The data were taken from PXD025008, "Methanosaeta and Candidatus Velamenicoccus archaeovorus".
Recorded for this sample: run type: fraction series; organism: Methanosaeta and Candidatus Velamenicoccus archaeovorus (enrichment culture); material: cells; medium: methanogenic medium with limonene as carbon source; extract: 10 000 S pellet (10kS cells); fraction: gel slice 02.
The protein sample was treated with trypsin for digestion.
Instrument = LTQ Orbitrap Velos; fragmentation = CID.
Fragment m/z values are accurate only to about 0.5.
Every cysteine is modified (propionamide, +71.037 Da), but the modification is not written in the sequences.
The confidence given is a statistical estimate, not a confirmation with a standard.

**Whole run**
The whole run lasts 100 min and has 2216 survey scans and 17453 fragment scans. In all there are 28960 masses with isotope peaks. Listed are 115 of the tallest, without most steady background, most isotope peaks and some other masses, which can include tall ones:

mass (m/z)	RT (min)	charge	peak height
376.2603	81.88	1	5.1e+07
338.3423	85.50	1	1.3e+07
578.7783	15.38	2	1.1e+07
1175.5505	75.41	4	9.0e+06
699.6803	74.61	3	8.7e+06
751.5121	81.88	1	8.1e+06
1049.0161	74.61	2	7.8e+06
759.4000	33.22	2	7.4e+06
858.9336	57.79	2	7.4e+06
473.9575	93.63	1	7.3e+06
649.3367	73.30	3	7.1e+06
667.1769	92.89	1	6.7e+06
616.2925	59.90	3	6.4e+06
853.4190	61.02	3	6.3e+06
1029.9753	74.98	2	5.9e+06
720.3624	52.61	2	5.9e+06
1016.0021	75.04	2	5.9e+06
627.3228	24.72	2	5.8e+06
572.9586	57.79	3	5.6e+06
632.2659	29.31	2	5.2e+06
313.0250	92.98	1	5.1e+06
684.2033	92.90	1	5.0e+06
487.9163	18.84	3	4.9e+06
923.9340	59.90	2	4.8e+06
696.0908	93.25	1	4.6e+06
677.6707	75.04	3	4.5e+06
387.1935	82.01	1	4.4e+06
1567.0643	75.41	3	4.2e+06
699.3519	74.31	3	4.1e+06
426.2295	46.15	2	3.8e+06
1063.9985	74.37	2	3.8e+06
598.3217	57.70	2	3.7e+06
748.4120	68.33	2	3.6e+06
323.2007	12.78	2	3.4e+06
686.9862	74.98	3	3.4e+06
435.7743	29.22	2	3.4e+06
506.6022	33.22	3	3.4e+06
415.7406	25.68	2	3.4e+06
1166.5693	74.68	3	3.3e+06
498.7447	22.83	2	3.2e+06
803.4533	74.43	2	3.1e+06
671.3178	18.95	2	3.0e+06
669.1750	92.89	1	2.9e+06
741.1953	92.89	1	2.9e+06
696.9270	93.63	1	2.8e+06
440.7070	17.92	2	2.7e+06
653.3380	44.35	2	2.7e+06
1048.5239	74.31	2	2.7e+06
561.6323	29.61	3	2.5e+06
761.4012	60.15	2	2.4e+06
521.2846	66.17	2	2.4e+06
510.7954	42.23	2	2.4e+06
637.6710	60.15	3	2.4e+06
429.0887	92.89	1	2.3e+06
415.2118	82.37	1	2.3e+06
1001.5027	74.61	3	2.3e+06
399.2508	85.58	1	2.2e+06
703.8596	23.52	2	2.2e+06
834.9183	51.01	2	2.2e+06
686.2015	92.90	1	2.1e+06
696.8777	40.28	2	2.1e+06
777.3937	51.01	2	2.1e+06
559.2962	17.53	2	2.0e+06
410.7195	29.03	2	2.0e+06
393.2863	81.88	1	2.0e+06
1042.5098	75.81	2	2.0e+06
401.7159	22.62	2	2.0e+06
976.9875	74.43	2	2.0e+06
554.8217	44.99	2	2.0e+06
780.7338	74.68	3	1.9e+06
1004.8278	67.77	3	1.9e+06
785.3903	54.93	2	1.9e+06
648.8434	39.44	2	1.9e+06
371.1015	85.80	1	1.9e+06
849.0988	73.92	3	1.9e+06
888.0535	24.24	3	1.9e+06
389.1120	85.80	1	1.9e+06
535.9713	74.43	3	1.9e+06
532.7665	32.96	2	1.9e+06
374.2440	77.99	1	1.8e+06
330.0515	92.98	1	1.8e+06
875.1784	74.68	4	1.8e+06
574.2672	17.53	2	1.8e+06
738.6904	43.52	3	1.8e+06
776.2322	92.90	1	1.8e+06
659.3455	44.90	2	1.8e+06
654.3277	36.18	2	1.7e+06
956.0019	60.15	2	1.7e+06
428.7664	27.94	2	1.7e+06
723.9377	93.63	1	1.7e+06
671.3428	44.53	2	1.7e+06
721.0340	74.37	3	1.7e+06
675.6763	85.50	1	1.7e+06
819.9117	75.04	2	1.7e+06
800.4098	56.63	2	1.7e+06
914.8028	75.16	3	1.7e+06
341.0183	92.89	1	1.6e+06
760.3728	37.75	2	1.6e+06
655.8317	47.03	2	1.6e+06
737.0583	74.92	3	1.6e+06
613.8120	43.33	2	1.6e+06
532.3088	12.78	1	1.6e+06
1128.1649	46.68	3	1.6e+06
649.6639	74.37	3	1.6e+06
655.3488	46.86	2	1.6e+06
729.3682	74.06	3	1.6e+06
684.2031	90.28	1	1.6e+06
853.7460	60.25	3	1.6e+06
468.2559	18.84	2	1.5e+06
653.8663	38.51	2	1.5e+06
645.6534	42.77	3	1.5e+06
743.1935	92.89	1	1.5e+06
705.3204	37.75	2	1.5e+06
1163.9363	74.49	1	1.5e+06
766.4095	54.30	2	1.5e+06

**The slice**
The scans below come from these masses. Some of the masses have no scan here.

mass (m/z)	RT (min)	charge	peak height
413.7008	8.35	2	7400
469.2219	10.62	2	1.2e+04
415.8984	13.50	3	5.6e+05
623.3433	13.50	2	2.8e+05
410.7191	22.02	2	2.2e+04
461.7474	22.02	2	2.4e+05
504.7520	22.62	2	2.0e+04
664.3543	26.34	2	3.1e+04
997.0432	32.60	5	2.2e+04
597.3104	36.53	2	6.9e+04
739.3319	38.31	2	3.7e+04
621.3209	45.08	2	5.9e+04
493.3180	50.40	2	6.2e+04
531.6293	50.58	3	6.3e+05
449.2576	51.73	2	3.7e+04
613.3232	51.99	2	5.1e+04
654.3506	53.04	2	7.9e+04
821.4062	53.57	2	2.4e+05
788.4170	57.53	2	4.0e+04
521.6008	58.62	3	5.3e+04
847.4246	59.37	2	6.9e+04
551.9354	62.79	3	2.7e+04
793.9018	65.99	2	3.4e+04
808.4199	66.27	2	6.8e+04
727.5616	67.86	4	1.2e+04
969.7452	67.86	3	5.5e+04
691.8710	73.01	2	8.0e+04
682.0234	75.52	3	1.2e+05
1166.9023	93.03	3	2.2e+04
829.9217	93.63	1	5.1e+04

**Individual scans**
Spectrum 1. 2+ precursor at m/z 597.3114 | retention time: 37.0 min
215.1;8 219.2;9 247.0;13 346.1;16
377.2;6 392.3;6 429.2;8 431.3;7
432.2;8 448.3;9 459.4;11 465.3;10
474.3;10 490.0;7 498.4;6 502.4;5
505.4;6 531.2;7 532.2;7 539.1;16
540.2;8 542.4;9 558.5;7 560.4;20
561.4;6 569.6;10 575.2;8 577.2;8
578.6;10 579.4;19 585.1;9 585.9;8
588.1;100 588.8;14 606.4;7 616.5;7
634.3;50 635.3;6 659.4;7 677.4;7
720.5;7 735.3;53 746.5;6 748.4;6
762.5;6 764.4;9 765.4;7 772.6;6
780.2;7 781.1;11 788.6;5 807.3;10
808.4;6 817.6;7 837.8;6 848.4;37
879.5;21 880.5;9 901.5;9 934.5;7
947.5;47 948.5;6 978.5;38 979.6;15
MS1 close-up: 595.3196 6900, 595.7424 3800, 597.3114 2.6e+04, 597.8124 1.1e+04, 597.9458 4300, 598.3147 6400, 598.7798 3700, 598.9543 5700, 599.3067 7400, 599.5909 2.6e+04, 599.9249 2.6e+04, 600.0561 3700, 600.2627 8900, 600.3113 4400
Suggested sequence: FVVLTGEASDR [99%]
Peak annotations:
y3: 377.2
y4: 448.3
y5: 577.2
y6: 634.3
y7: 735.3
y8: 848.4
y9: 947.5
y9 2+: 474.3
b2: 247.0
b3: 346.1
b4: 459.4
b5: 560.4
b7: 746.5
b8: 817.6
b5-H2O: 542.4
a2: 219.2
a4: 431.3
p-H2O 2+: 588.1
b5 isotope: 561.4
y6 isotope: 635.3
y9 isotope: 948.5

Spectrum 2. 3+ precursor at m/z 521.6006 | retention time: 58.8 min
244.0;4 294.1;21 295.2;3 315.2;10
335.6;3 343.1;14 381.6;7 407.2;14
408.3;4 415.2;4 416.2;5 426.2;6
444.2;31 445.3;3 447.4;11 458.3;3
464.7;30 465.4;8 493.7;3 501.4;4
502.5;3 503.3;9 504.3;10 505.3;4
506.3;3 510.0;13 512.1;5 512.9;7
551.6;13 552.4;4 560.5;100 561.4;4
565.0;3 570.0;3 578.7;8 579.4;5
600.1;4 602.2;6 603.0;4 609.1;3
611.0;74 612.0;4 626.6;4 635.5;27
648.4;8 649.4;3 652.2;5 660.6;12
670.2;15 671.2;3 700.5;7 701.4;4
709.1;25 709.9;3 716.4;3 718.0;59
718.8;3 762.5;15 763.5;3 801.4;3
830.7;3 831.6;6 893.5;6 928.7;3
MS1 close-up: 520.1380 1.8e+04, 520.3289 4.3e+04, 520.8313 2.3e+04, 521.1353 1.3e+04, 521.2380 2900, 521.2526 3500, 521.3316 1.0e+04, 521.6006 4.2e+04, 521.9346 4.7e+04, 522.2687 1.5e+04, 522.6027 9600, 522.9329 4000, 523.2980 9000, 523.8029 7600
Suggested sequence: GADVTPEMNQLLFK [99%]
Peak annotations:
y2: 294.1
y3: 407.2
y5: 648.4
y6: 762.5
y7: 893.5
y7 2+: 447.4
y9 2+: 560.5
y10 2+: 611.0
y11 2+: 660.6
y12 2+: 718.0
b3: 244.0
b4: 343.1
b5: 444.2
b7: 670.2
b7 2+: 335.6
b8: 801.4
b11 2+: 578.7
b12 2+: 635.5
b5-H2O: 426.2
a4: 315.2
y4-NH3 or y8-NH3 2+: 503.3
b13 2+ or y12-H2O 2+: 709.1
y3 isotope: 408.3
b5 isotope: 445.3
y5 isotope: 649.4
b7 isotope: 671.2
y6 isotope: 763.5

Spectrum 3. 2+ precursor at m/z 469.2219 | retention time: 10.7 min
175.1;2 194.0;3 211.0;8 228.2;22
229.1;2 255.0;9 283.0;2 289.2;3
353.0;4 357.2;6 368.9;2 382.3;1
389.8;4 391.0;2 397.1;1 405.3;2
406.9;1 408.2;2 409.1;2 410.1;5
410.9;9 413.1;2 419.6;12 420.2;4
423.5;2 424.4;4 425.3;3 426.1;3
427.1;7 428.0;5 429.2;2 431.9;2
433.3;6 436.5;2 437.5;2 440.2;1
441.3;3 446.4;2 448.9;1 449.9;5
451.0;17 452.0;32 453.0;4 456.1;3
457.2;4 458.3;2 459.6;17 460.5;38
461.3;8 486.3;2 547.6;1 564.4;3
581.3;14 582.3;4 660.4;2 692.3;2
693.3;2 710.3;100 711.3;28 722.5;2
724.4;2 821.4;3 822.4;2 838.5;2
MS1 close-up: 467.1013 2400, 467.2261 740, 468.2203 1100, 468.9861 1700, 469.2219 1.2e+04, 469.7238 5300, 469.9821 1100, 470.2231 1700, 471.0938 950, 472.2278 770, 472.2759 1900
Suggested sequence: VQEEYNR [99%]
Peak annotations:
y2: 289.2
y4: 581.3
y5: 710.3
y6 2+: 419.6
b2: 228.2
b3: 357.2
b4: 486.3
y6-NH3: 821.4
y6-H2O 2+: 410.9
p-H2O 2+: 460.5
y4 isotope: 582.3
y5 isotope: 711.3
y6-NH3 isotope: 822.4

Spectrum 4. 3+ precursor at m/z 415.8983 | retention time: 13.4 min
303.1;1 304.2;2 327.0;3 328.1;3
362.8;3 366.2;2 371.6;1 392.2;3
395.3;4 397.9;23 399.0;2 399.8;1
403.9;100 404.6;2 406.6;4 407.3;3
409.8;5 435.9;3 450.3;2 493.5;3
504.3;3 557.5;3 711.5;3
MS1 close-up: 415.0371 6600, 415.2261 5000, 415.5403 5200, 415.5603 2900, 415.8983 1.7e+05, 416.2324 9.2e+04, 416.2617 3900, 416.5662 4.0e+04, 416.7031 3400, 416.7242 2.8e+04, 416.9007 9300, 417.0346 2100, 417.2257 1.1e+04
Suggested sequence: KLSPAGTSTVER [90%]
Peak annotations:
y4: 504.3

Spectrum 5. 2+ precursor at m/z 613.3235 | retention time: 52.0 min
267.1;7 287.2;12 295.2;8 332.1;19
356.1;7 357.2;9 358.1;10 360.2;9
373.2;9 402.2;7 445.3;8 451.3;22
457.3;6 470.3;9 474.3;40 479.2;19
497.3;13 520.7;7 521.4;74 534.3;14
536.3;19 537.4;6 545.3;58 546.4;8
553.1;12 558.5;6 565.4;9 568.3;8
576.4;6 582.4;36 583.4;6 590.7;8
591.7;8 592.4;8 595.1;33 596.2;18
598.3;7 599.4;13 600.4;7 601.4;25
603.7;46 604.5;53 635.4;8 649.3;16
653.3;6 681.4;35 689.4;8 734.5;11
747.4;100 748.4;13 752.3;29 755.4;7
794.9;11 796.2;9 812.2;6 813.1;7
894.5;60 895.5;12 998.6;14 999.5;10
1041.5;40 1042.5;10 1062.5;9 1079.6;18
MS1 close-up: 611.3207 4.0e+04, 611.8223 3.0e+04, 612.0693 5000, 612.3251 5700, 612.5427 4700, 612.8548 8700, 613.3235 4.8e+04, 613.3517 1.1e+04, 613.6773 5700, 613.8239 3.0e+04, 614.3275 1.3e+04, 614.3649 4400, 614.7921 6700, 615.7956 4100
Suggested sequence: LAFFMAANNVK [99%]
Peak annotations:
y3: 360.2
y4: 474.3
y5: 545.3
y7: 747.4
y8: 894.5
y9: 1041.5
y9 2+: 521.4
b3: 332.1
b4: 479.2
b6: 681.4
b7: 752.3
b10: 1079.6
y4-NH3: 457.3
y6-H2O: 598.3
y6-NH3: 599.4
b7-H2O: 734.5
b10-NH3: 1062.5
a4: 451.3
a6: 653.3
p-H2O 2+: 604.5
y5 isotope: 546.4
y7 isotope: 748.4
y8 isotope: 895.5
y9 isotope: 1042.5

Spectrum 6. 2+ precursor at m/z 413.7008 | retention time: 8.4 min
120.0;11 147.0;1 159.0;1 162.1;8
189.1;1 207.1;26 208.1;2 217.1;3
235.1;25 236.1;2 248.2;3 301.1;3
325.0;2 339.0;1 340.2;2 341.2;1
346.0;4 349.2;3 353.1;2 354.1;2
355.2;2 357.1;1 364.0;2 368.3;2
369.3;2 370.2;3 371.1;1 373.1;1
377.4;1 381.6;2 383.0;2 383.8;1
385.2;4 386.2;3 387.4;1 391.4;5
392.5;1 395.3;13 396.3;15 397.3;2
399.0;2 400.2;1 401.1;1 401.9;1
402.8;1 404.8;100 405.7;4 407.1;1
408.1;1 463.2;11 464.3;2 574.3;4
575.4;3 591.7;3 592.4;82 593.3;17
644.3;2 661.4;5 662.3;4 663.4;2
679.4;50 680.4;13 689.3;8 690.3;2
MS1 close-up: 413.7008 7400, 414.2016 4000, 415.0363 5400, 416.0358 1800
Suggested sequence: FSENTTK [99%]
Peak annotations:
y2: 248.2
y3: 349.2
y4: 463.2
y5: 592.4
y6: 679.4
y6 2+: 340.2
b2: 235.1
y5-H2O: 574.3
y6-H2O: 661.4
b2-H2O: 217.1
a2: 207.1
p-H2O 2+: 404.8
y4 isotope: 464.3
y5 isotope: 593.3

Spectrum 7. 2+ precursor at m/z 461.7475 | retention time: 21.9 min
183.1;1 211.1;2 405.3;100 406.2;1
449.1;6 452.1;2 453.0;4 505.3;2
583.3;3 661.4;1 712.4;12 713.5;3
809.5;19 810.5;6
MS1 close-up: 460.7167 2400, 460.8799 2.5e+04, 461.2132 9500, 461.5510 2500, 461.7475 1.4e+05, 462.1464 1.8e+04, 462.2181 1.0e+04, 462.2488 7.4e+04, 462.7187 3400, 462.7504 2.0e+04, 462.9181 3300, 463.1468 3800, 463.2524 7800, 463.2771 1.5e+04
Suggested sequence: IPEYSSVK [90%]
Peak annotations:
y5: 583.3
y6: 712.4
y7: 809.5
y7 2+: 405.3
p-H2O 2+: 453.0
y6 isotope: 713.5
y7 isotope: 810.5

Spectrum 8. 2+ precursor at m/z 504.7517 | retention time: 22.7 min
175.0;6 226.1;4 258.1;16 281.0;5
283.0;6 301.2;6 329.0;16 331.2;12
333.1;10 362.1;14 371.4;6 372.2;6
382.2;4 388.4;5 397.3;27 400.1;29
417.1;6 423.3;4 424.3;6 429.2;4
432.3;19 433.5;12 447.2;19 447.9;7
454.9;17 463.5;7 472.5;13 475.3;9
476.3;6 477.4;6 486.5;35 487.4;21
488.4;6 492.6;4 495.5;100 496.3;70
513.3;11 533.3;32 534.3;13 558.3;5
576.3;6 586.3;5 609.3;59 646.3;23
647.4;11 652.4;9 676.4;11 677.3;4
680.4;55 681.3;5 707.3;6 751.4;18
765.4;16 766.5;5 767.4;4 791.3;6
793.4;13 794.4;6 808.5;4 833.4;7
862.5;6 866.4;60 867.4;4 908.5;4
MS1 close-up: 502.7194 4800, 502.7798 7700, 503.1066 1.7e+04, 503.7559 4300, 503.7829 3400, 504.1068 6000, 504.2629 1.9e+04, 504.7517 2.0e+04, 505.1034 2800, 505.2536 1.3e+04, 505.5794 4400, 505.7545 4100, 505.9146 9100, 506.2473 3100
Suggested sequence: AADAALYDAK [99%]
Peak annotations:
y3: 333.1
y5: 609.3
y6: 680.4
y7: 751.4
y8: 866.4
b3: 258.1
b4: 329.0
b5: 400.1
b6: 513.3
b7: 676.4
b8: 791.3
b9: 862.5
b5-H2O: 382.2
a4: 301.2
a5: 372.2
p-H2O 2+: 495.5
b7 isotope: 677.3
y6 isotope: 681.3
y8 isotope: 867.4

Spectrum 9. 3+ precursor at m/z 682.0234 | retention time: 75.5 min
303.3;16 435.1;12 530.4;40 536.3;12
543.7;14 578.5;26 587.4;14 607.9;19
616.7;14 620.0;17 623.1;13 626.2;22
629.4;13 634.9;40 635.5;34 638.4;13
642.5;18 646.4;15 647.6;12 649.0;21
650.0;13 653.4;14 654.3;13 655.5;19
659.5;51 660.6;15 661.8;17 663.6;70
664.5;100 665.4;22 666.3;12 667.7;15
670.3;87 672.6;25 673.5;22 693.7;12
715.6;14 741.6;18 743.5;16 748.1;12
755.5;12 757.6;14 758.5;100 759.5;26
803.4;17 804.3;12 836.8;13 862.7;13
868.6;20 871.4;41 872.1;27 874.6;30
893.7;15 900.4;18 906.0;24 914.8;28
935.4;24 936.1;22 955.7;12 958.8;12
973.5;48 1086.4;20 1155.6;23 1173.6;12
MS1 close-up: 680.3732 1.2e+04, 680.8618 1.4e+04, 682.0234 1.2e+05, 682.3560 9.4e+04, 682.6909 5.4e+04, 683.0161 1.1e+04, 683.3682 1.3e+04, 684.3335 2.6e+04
Suggested sequence: DTTDQEALVLSIVENIQR [99%]
Peak annotations:
y2: 303.3
y4: 530.4
y5: 659.5
y6: 758.5
y8: 958.8
y9 2+: 536.3
y16 2+: 914.8
b8: 874.6
b9: 973.5
b10: 1086.4
b11: 1173.6
b11 2+: 587.4
b13 2+: 693.7
b11-H2O 2+: 578.5
b12-H2O 2+: 634.9
b16-H2O 2+: 862.7
y11 2+ or y5-NH3: 642.5
y7 or b16 2+: 871.4
y5 isotope: 660.6
y6 isotope: 759.5

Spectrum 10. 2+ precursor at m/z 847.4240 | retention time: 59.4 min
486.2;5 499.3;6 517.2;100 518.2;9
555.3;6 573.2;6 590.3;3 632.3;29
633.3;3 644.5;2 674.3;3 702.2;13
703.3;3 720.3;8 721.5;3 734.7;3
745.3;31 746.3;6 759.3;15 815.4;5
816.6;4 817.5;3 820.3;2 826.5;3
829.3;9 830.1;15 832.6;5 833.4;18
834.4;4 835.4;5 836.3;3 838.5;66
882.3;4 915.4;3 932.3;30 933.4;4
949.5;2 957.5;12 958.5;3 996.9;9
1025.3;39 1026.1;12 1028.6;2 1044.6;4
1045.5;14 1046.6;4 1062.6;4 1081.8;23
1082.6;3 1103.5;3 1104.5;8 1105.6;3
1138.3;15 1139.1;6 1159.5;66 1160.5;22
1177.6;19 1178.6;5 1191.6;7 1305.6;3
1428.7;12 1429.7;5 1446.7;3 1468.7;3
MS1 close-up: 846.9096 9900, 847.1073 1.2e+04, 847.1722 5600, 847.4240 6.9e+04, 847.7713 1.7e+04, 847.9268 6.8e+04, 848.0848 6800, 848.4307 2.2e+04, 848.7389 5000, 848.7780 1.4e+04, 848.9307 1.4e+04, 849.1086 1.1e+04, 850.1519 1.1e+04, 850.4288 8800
Suggested sequence: QPYNSFLVLDPGDTK [99%]
Peak annotations:
y5: 517.2
y6: 632.3
y7: 745.3
y9: 957.5
y10: 1104.5
y11: 1191.6
y12: 1305.6
y13: 1468.7
b5: 590.3
b8: 949.5
b9: 1062.6
b10: 1177.6
b13: 1446.7
y5-H2O: 499.3
y8-H2O: 826.5
b4-NH3: 486.2
b5-NH3: 573.2
b6-NH3: 720.3
b7-NH3: 833.4
b8-NH3: 932.3
b9-H2O: 1044.6
b9-NH3: 1045.5
b10-H2O: 1159.5
b13-H2O: 1428.7
p-H2O 2+: 838.5
y5 isotope: 518.2
y6 isotope: 633.3
b6-NH3 isotope: 721.5
y7 isotope: 746.3
b7-NH3 isotope: 834.4
b8-NH3 isotope: 933.4
y9 isotope: 958.5
b9-NH3 isotope: 1046.6
y10 isotope: 1105.6
b10 isotope: 1178.6

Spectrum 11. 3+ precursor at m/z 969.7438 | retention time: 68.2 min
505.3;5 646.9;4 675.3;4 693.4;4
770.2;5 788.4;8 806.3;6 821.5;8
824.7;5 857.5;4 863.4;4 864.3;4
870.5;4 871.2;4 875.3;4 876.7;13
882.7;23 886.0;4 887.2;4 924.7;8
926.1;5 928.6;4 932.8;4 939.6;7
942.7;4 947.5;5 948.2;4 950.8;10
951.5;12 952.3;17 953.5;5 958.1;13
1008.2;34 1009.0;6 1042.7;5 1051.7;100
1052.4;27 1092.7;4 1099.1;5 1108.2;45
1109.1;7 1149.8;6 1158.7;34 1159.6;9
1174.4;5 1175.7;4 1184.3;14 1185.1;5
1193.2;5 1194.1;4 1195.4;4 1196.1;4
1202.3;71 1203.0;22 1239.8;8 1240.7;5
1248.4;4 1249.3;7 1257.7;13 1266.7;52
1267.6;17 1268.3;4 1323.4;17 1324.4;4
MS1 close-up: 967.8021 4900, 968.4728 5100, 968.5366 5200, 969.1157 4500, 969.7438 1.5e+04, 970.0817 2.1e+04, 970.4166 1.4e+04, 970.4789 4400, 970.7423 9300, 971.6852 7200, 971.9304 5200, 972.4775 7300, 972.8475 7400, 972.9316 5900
Suggested sequence: DFLESTLSDEEYWDESHAAQESYR [90%]
Peak annotations:
y13 2+: 821.5
y14 2+: 886.0
y15 2+: 950.8
y16 2+: 1008.2
y17 2+: 1051.7
y18 2+: 1108.2
y19 2+: 1158.7
y20 2+: 1202.3
y21 2+: 1266.7
y22 2+: 1323.4
y22 3+: 882.7
b4: 505.3
b6: 693.4
y21-H2O 2+: 1257.7
b6-H2O: 675.3
b7-H2O: 788.4

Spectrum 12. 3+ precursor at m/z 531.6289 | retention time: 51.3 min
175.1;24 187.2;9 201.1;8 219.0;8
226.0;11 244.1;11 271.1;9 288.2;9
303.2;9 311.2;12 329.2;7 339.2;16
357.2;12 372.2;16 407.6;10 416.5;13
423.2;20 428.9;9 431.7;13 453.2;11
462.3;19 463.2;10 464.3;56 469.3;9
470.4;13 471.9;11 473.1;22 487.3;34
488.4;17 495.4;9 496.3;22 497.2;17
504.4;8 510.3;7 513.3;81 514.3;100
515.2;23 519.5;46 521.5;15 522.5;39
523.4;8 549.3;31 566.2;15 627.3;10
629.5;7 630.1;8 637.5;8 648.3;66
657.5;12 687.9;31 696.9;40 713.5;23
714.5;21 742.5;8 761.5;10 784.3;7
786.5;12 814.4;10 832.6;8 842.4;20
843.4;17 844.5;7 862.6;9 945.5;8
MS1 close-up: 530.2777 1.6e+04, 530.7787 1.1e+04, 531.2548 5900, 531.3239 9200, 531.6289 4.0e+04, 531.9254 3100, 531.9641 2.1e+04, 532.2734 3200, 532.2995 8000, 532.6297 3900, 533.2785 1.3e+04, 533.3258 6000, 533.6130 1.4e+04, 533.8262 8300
Suggested sequence: unassigned

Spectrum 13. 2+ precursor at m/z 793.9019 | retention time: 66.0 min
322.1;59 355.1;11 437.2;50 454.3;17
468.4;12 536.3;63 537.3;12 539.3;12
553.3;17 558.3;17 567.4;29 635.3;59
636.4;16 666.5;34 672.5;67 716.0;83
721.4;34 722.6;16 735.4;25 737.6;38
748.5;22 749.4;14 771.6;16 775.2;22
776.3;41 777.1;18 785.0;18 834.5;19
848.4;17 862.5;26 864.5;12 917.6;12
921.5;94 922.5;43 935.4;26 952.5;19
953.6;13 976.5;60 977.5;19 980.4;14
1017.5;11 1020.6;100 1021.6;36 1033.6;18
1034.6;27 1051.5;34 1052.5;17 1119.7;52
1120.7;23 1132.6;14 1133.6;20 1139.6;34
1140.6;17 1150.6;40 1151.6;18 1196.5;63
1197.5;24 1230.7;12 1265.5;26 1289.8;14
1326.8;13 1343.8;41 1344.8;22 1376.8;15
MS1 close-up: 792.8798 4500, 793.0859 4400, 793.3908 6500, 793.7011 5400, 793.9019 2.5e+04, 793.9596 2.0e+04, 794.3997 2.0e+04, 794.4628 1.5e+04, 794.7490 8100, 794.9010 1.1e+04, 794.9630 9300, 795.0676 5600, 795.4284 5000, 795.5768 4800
Suggested sequence: GVSFGYNNLVVDFR [99%]
Peak annotations:
y2: 322.1
y3: 437.2
y4: 536.3
y5: 635.3
y6: 748.5
y7: 862.5
y8: 976.5
y9: 1139.6
y10: 1196.5
y11: 1343.8
y11 2+: 672.5
y12 2+: 716.0
b9: 952.5
b10: 1051.5
b11: 1150.6
b12: 1265.5
b9-NH3: 935.4
b11-H2O: 1132.6
b11-NH3: 1133.6
p-H2O 2+: 785.0
y4 isotope: 537.3
y5 isotope: 636.4
b9 isotope: 953.6
y8 isotope: 977.5
b10 isotope: 1052.5
y9 isotope: 1140.6
b11 isotope: 1151.6
y10 isotope: 1197.5
y11 isotope: 1344.8

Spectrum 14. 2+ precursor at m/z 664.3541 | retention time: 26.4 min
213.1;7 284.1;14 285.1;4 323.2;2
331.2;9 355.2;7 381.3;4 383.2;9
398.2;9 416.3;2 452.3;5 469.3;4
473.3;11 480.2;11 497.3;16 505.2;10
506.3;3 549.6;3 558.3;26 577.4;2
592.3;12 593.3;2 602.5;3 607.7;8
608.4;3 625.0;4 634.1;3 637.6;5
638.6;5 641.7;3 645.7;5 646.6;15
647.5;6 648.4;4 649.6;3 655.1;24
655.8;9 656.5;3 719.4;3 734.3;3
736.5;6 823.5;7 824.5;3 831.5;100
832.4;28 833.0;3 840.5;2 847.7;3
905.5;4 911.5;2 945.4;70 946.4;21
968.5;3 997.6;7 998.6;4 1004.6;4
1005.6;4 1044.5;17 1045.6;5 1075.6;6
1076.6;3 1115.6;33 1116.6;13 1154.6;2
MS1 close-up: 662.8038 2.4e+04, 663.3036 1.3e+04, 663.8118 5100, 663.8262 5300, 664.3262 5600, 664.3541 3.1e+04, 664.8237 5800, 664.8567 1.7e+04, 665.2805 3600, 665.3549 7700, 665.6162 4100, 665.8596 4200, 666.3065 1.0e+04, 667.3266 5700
Suggested sequence: LVAVNPAASCPSK [99%]
Peak annotations:
y3: 331.2
y4: 505.2
y5: 592.3
y7: 734.3
y8: 831.5
y8 2+: 416.3
y9: 945.4
y9 2+: 473.3
y10: 1044.5
y11: 1115.6
y11 2+: 558.3
y12 2+: 607.7
b2: 213.1
b3: 284.1
b4: 383.2
b5: 497.3
b8: 736.5
b9: 823.5
b10: 997.6
b5-NH3: 480.2
b8-NH3: 719.4
a4: 355.2
a5: 469.3
p-H2O 2+: 655.1
y4 isotope: 506.3
y5 isotope: 593.3
b9 isotope: 824.5
y8 isotope: 832.4
y9 isotope: 946.4
b10 isotope: 998.6
y10 isotope: 1045.6
y11 isotope: 1116.6

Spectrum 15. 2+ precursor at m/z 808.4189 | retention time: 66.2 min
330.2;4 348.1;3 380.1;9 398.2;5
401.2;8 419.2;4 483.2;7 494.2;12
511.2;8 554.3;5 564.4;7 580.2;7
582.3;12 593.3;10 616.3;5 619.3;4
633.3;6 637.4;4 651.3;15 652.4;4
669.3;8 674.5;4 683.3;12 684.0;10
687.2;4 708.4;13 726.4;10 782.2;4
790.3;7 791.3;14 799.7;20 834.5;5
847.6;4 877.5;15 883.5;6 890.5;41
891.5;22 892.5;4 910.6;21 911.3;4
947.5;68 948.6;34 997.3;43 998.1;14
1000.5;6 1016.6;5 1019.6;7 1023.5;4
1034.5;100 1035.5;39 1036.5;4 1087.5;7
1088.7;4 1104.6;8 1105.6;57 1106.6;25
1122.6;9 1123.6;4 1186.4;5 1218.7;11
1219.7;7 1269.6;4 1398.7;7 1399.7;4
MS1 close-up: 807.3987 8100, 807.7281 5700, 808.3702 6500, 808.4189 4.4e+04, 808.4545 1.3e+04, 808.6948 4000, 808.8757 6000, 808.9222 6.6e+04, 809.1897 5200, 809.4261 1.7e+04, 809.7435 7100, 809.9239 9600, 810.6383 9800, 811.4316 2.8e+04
Suggested sequence: YSFLASGPSLVFEAK [99%]
Peak annotations:
y4: 494.2
y5: 593.3
y8: 890.5
y9: 947.5
y10: 1034.5
y11: 1105.6
y12: 1218.7
y13 2+: 683.3
b3: 398.2
b4: 511.2
b5: 582.3
b6: 669.3
b7: 726.4
b9: 910.6
b10: 1023.5
b11: 1122.6
b12: 1269.6
b13: 1398.7
y3-NH3: 330.2
y10-H2O: 1016.6
b3-H2O: 380.1
b5-H2O: 564.4
b6-H2O: 651.3
b7-H2O: 708.4
b11-H2O: 1104.6
a4: 483.2
a5: 554.3
p-H2O 2+: 799.7
b6-H2O isotope: 652.4
y8 isotope: 891.5
y9 isotope: 948.6
y10 isotope: 1035.5
y11 isotope: 1106.6
b11 isotope: 1123.6
y12 isotope: 1219.7
b13 isotope: 1399.7

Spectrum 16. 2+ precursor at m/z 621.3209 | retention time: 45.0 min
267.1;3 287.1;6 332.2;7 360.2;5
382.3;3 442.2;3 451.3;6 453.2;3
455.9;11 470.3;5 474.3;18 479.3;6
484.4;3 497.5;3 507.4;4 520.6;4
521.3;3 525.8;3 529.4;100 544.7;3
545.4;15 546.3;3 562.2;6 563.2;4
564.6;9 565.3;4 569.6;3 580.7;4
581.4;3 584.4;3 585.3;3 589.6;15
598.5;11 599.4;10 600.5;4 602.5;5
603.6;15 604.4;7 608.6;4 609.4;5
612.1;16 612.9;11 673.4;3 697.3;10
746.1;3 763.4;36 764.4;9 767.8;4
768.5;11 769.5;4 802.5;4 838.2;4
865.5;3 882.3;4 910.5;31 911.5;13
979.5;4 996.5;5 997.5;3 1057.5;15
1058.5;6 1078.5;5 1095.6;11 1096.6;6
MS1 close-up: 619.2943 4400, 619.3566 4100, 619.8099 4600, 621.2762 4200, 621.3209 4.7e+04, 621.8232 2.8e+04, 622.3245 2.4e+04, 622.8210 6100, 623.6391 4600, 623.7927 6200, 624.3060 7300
Against scan 5, the neutral mass is about 15.99 Da heavier. Recurring here: that scan's b3, b4, y3, y4 and y5. Shifted by that mass: that scan's b6 to 697.3, b7 to 768.5, b10 to 1095.6, y7 to 763.4, y8 to 910.5.
Suggested sequence: LAFFM[+15.9949]AANNVK [99%]
Peak annotations:
y3: 360.2
y4: 474.3
y5: 545.4
y7: 763.4
y7 2+: 382.3
y8: 910.5
y8 2+: 455.9
y9: 1057.5
y9 2+: 529.4
b3: 332.2
b4: 479.3
b6: 697.3
b7: 768.5
b9: 996.5
b10: 1095.6
b8-NH3: 865.5
b9-NH3: 979.5
b10-NH3: 1078.5
a4: 451.3
p-H2O 2+: 612.1
y5 isotope: 546.3
y7 isotope: 764.4
b7 isotope: 769.5
y8 isotope: 911.5
b9 isotope: 997.5
y9 isotope: 1058.5
b10 isotope: 1096.6

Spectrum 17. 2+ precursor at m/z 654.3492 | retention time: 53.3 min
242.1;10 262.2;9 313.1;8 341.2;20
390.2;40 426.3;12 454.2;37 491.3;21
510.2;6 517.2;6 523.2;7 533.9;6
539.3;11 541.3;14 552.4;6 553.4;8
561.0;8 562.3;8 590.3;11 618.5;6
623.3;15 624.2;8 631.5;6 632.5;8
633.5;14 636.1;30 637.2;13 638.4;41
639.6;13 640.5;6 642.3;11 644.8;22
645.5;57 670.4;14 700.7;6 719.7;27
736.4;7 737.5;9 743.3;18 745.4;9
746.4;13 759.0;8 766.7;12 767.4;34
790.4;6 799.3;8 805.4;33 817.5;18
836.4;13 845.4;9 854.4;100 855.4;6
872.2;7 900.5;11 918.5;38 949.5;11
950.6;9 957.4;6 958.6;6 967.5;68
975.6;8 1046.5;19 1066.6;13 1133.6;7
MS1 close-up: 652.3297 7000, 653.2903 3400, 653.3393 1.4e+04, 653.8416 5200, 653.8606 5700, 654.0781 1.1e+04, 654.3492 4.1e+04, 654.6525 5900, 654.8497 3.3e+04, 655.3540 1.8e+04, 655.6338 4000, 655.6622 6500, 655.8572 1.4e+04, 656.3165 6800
Suggested sequence: GALVLSEFTGASR [99%]
Peak annotations:
y2: 262.2
y4: 390.2
y5: 491.3
y6: 638.4
y7: 767.4
y8: 854.4
y9: 967.5
y10: 1066.6
y10 2+: 533.9
y11 2+: 590.3
b3: 242.1
b4: 341.2
b5: 454.2
b6: 541.3
b7: 670.4
b8: 817.5
b9: 918.5
b10: 975.6
b11: 1046.5
b12: 1133.6
y8-H2O: 836.4
y9-H2O: 949.5
b6-H2O: 523.2
b9-H2O: 900.5
b10-H2O: 957.4
a5: 426.3
p-H2O 2+: 645.5
y8 isotope: 855.4
y9-H2O isotope: 950.6

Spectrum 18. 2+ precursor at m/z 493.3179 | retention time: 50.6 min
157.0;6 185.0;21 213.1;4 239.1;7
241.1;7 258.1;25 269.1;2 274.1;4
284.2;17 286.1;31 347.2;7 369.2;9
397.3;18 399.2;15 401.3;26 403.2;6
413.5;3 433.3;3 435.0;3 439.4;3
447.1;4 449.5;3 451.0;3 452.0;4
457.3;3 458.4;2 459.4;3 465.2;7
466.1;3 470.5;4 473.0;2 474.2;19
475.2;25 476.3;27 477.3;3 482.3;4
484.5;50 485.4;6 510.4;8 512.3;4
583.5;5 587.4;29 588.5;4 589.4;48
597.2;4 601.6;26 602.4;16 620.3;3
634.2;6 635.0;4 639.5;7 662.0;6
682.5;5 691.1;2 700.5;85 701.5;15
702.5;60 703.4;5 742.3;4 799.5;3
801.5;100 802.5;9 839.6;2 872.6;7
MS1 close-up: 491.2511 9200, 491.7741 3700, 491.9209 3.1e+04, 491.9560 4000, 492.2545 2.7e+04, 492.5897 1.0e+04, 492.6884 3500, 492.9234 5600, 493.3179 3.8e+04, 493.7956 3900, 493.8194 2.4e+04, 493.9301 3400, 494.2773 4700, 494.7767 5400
Suggested sequence: LAVILESLK [99%]
Peak annotations:
y3: 347.2
y4: 476.3
y5: 589.4
y6: 702.5
y7: 801.5
y7 2+: 401.3
y8: 872.6
b2: 185.0
b3: 284.2
b4: 397.3
b5: 510.4
b6: 639.5
b8: 839.6
a4: 369.2
p-H2O 2+: 484.5
y4 isotope: 477.3
y6 isotope: 703.4
y7 isotope: 802.5

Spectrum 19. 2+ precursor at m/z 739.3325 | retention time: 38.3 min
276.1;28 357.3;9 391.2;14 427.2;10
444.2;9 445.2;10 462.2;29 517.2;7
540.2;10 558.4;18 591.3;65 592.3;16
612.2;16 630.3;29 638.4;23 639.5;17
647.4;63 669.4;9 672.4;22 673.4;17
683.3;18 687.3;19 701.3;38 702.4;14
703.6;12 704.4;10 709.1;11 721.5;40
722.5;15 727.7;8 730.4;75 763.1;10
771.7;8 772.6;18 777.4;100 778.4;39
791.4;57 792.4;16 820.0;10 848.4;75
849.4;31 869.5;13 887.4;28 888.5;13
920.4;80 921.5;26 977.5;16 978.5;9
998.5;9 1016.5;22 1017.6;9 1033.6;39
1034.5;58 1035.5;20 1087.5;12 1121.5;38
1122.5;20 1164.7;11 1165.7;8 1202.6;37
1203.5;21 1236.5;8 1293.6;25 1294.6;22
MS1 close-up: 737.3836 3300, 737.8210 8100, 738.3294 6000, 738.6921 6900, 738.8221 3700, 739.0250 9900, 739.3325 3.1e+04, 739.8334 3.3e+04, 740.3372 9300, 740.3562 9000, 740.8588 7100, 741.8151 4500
Suggested sequence: ALGDSGEAWEADTR [99%]
Peak annotations:
y2: 276.1
y3: 391.2
y4: 462.2
y5: 591.3
y6: 777.4
y7: 848.4
y8: 977.5
y9: 1034.5
y10: 1121.5
y11: 1236.5
y12: 1293.6
y12 2+: 647.4
b4: 357.3
b5: 444.2
b7: 630.3
b8: 701.3
b9: 887.4
b10: 1016.5
b11: 1087.5
b12: 1202.6
y4-NH3: 445.2
b8-H2O: 683.3
b9-H2O: 869.5
b10-H2O: 998.5
p-H2O 2+: 730.4
y5 isotope: 592.3
b8 isotope: 702.4
y6 isotope: 778.4
y7 isotope: 849.4
b9 isotope: 888.5
y8 isotope: 978.5
b10 isotope: 1017.6
y9 isotope: 1035.5
y10 isotope: 1122.5
b12 isotope: 1203.5
y12 isotope: 1294.6

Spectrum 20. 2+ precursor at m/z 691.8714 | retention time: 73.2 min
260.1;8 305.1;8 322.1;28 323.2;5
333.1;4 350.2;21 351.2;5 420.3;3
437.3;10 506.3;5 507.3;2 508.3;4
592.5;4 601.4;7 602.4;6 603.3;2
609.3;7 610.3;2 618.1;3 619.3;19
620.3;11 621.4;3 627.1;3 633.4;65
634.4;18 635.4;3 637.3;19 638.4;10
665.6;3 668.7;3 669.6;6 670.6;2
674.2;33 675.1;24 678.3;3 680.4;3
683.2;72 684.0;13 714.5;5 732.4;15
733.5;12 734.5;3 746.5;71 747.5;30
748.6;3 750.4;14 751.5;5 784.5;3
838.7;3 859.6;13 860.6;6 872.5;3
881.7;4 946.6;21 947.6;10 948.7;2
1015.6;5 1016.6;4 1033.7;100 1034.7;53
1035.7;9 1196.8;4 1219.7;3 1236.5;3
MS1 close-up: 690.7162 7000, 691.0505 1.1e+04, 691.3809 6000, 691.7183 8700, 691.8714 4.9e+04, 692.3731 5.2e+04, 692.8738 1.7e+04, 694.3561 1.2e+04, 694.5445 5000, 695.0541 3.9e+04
Suggested sequence: WYSSILPEFLK [99%]
Peak annotations:
y5: 633.4
y6: 746.5
y7: 859.6
y8: 946.6
y9: 1033.7
y10: 1196.8
b2: 350.2
b3: 437.3
b5: 637.3
b6: 750.4
y9-H2O: 1015.6
b3-NH3: 420.3
b4-H2O: 506.3
b5-H2O: 619.3
b6-H2O: 732.4
a2: 322.1
p-H2O 2+: 683.2
b2 isotope: 351.2
y5 isotope: 634.4
b5 isotope: 638.4
y6 isotope: 747.5
b6 isotope: 751.5
y7 isotope: 860.6
y8 isotope: 947.6
y9 isotope: 1034.7

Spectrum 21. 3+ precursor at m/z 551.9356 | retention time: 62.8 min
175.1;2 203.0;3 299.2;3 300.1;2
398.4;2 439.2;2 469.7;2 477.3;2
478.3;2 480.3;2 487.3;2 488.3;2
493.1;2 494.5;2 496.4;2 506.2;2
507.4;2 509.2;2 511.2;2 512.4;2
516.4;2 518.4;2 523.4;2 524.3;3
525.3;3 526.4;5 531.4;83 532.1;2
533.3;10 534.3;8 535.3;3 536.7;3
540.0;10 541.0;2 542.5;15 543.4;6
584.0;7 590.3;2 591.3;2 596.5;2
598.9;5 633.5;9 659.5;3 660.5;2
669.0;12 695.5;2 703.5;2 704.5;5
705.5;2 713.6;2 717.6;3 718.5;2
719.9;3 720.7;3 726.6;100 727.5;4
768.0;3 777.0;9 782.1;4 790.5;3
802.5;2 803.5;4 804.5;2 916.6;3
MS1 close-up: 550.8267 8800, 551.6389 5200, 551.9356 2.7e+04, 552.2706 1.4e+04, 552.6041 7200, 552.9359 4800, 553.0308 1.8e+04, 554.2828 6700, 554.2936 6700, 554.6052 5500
Suggested sequence: TTDAVDNFMYHVLK [99%]
Peak annotations:
y5: 659.5
y6: 790.5
y8 2+: 526.4
y9 2+: 584.0
y10 2+: 633.5
y11 2+: 669.0
y12 2+: 726.6
y13 2+: 777.0
b2: 203.0

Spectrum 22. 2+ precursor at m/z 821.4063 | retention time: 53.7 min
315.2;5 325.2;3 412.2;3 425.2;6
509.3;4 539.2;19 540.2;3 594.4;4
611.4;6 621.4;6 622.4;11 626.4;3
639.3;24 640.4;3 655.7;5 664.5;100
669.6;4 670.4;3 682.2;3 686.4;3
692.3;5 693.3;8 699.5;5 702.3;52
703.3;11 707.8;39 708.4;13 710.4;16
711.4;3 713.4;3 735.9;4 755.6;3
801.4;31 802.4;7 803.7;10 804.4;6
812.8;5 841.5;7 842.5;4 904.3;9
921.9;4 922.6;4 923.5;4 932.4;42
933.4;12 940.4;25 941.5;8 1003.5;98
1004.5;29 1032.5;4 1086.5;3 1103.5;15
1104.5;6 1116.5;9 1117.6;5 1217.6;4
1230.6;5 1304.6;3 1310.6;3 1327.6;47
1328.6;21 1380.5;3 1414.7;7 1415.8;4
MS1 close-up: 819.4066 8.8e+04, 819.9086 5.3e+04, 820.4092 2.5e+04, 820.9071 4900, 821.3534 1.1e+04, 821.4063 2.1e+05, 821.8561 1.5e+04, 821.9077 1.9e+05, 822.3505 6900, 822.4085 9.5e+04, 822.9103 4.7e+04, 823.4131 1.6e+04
Suggested sequence: none found

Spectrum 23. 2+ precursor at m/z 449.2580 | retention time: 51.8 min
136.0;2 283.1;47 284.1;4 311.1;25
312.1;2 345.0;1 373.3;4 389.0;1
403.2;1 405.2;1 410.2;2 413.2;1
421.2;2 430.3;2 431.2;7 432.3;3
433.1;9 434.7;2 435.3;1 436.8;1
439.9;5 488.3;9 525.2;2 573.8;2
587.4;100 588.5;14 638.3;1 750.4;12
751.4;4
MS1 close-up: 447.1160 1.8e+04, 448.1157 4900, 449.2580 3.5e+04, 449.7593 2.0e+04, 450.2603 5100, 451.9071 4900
Suggested sequence: FYVDLIK [99%]
Peak annotations:
y3: 373.3
y4: 488.3
y5: 587.4
y6: 750.4
b2: 311.1
b3: 410.2
b4: 525.2
b5: 638.3
b6: 751.4
a2: 283.1
imm Y: 136.0
y5 isotope: 588.5

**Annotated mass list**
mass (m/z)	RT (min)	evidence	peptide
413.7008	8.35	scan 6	FSENTTK
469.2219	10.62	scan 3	VQEEYNR
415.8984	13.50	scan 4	KLSPAGTSTVER
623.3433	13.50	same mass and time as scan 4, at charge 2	KLSPAGTSTVER
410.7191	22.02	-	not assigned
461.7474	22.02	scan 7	IPEYSSVK
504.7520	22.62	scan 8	AADAALYDAK
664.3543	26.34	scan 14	LVAVNPAASCPSK
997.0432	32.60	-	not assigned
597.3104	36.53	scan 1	FVVLTGEASDR
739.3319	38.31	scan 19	ALGDSGEAWEADTR
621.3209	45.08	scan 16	LAFFM[+15.9949]AANNVK
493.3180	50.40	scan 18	LAVILESLK
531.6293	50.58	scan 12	not assigned
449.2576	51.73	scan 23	FYVDLIK
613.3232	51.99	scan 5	LAFFMAANNVK
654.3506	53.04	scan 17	GALVLSEFTGASR
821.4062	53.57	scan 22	not assigned
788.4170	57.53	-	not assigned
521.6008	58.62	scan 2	GADVTPEMNQLLFK
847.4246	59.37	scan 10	QPYNSFLVLDPGDTK
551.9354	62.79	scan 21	TTDAVDNFMYHVLK
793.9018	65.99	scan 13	GVSFGYNNLVVDFR
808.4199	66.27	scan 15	YSFLASGPSLVFEAK
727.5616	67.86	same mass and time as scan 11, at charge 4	DFLESTLSDEEYWDESHAAQESYR
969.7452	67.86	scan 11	DFLESTLSDEEYWDESHAAQESYR
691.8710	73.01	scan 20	WYSSILPEFLK
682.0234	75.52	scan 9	DTTDQEALVLSIVENIQR
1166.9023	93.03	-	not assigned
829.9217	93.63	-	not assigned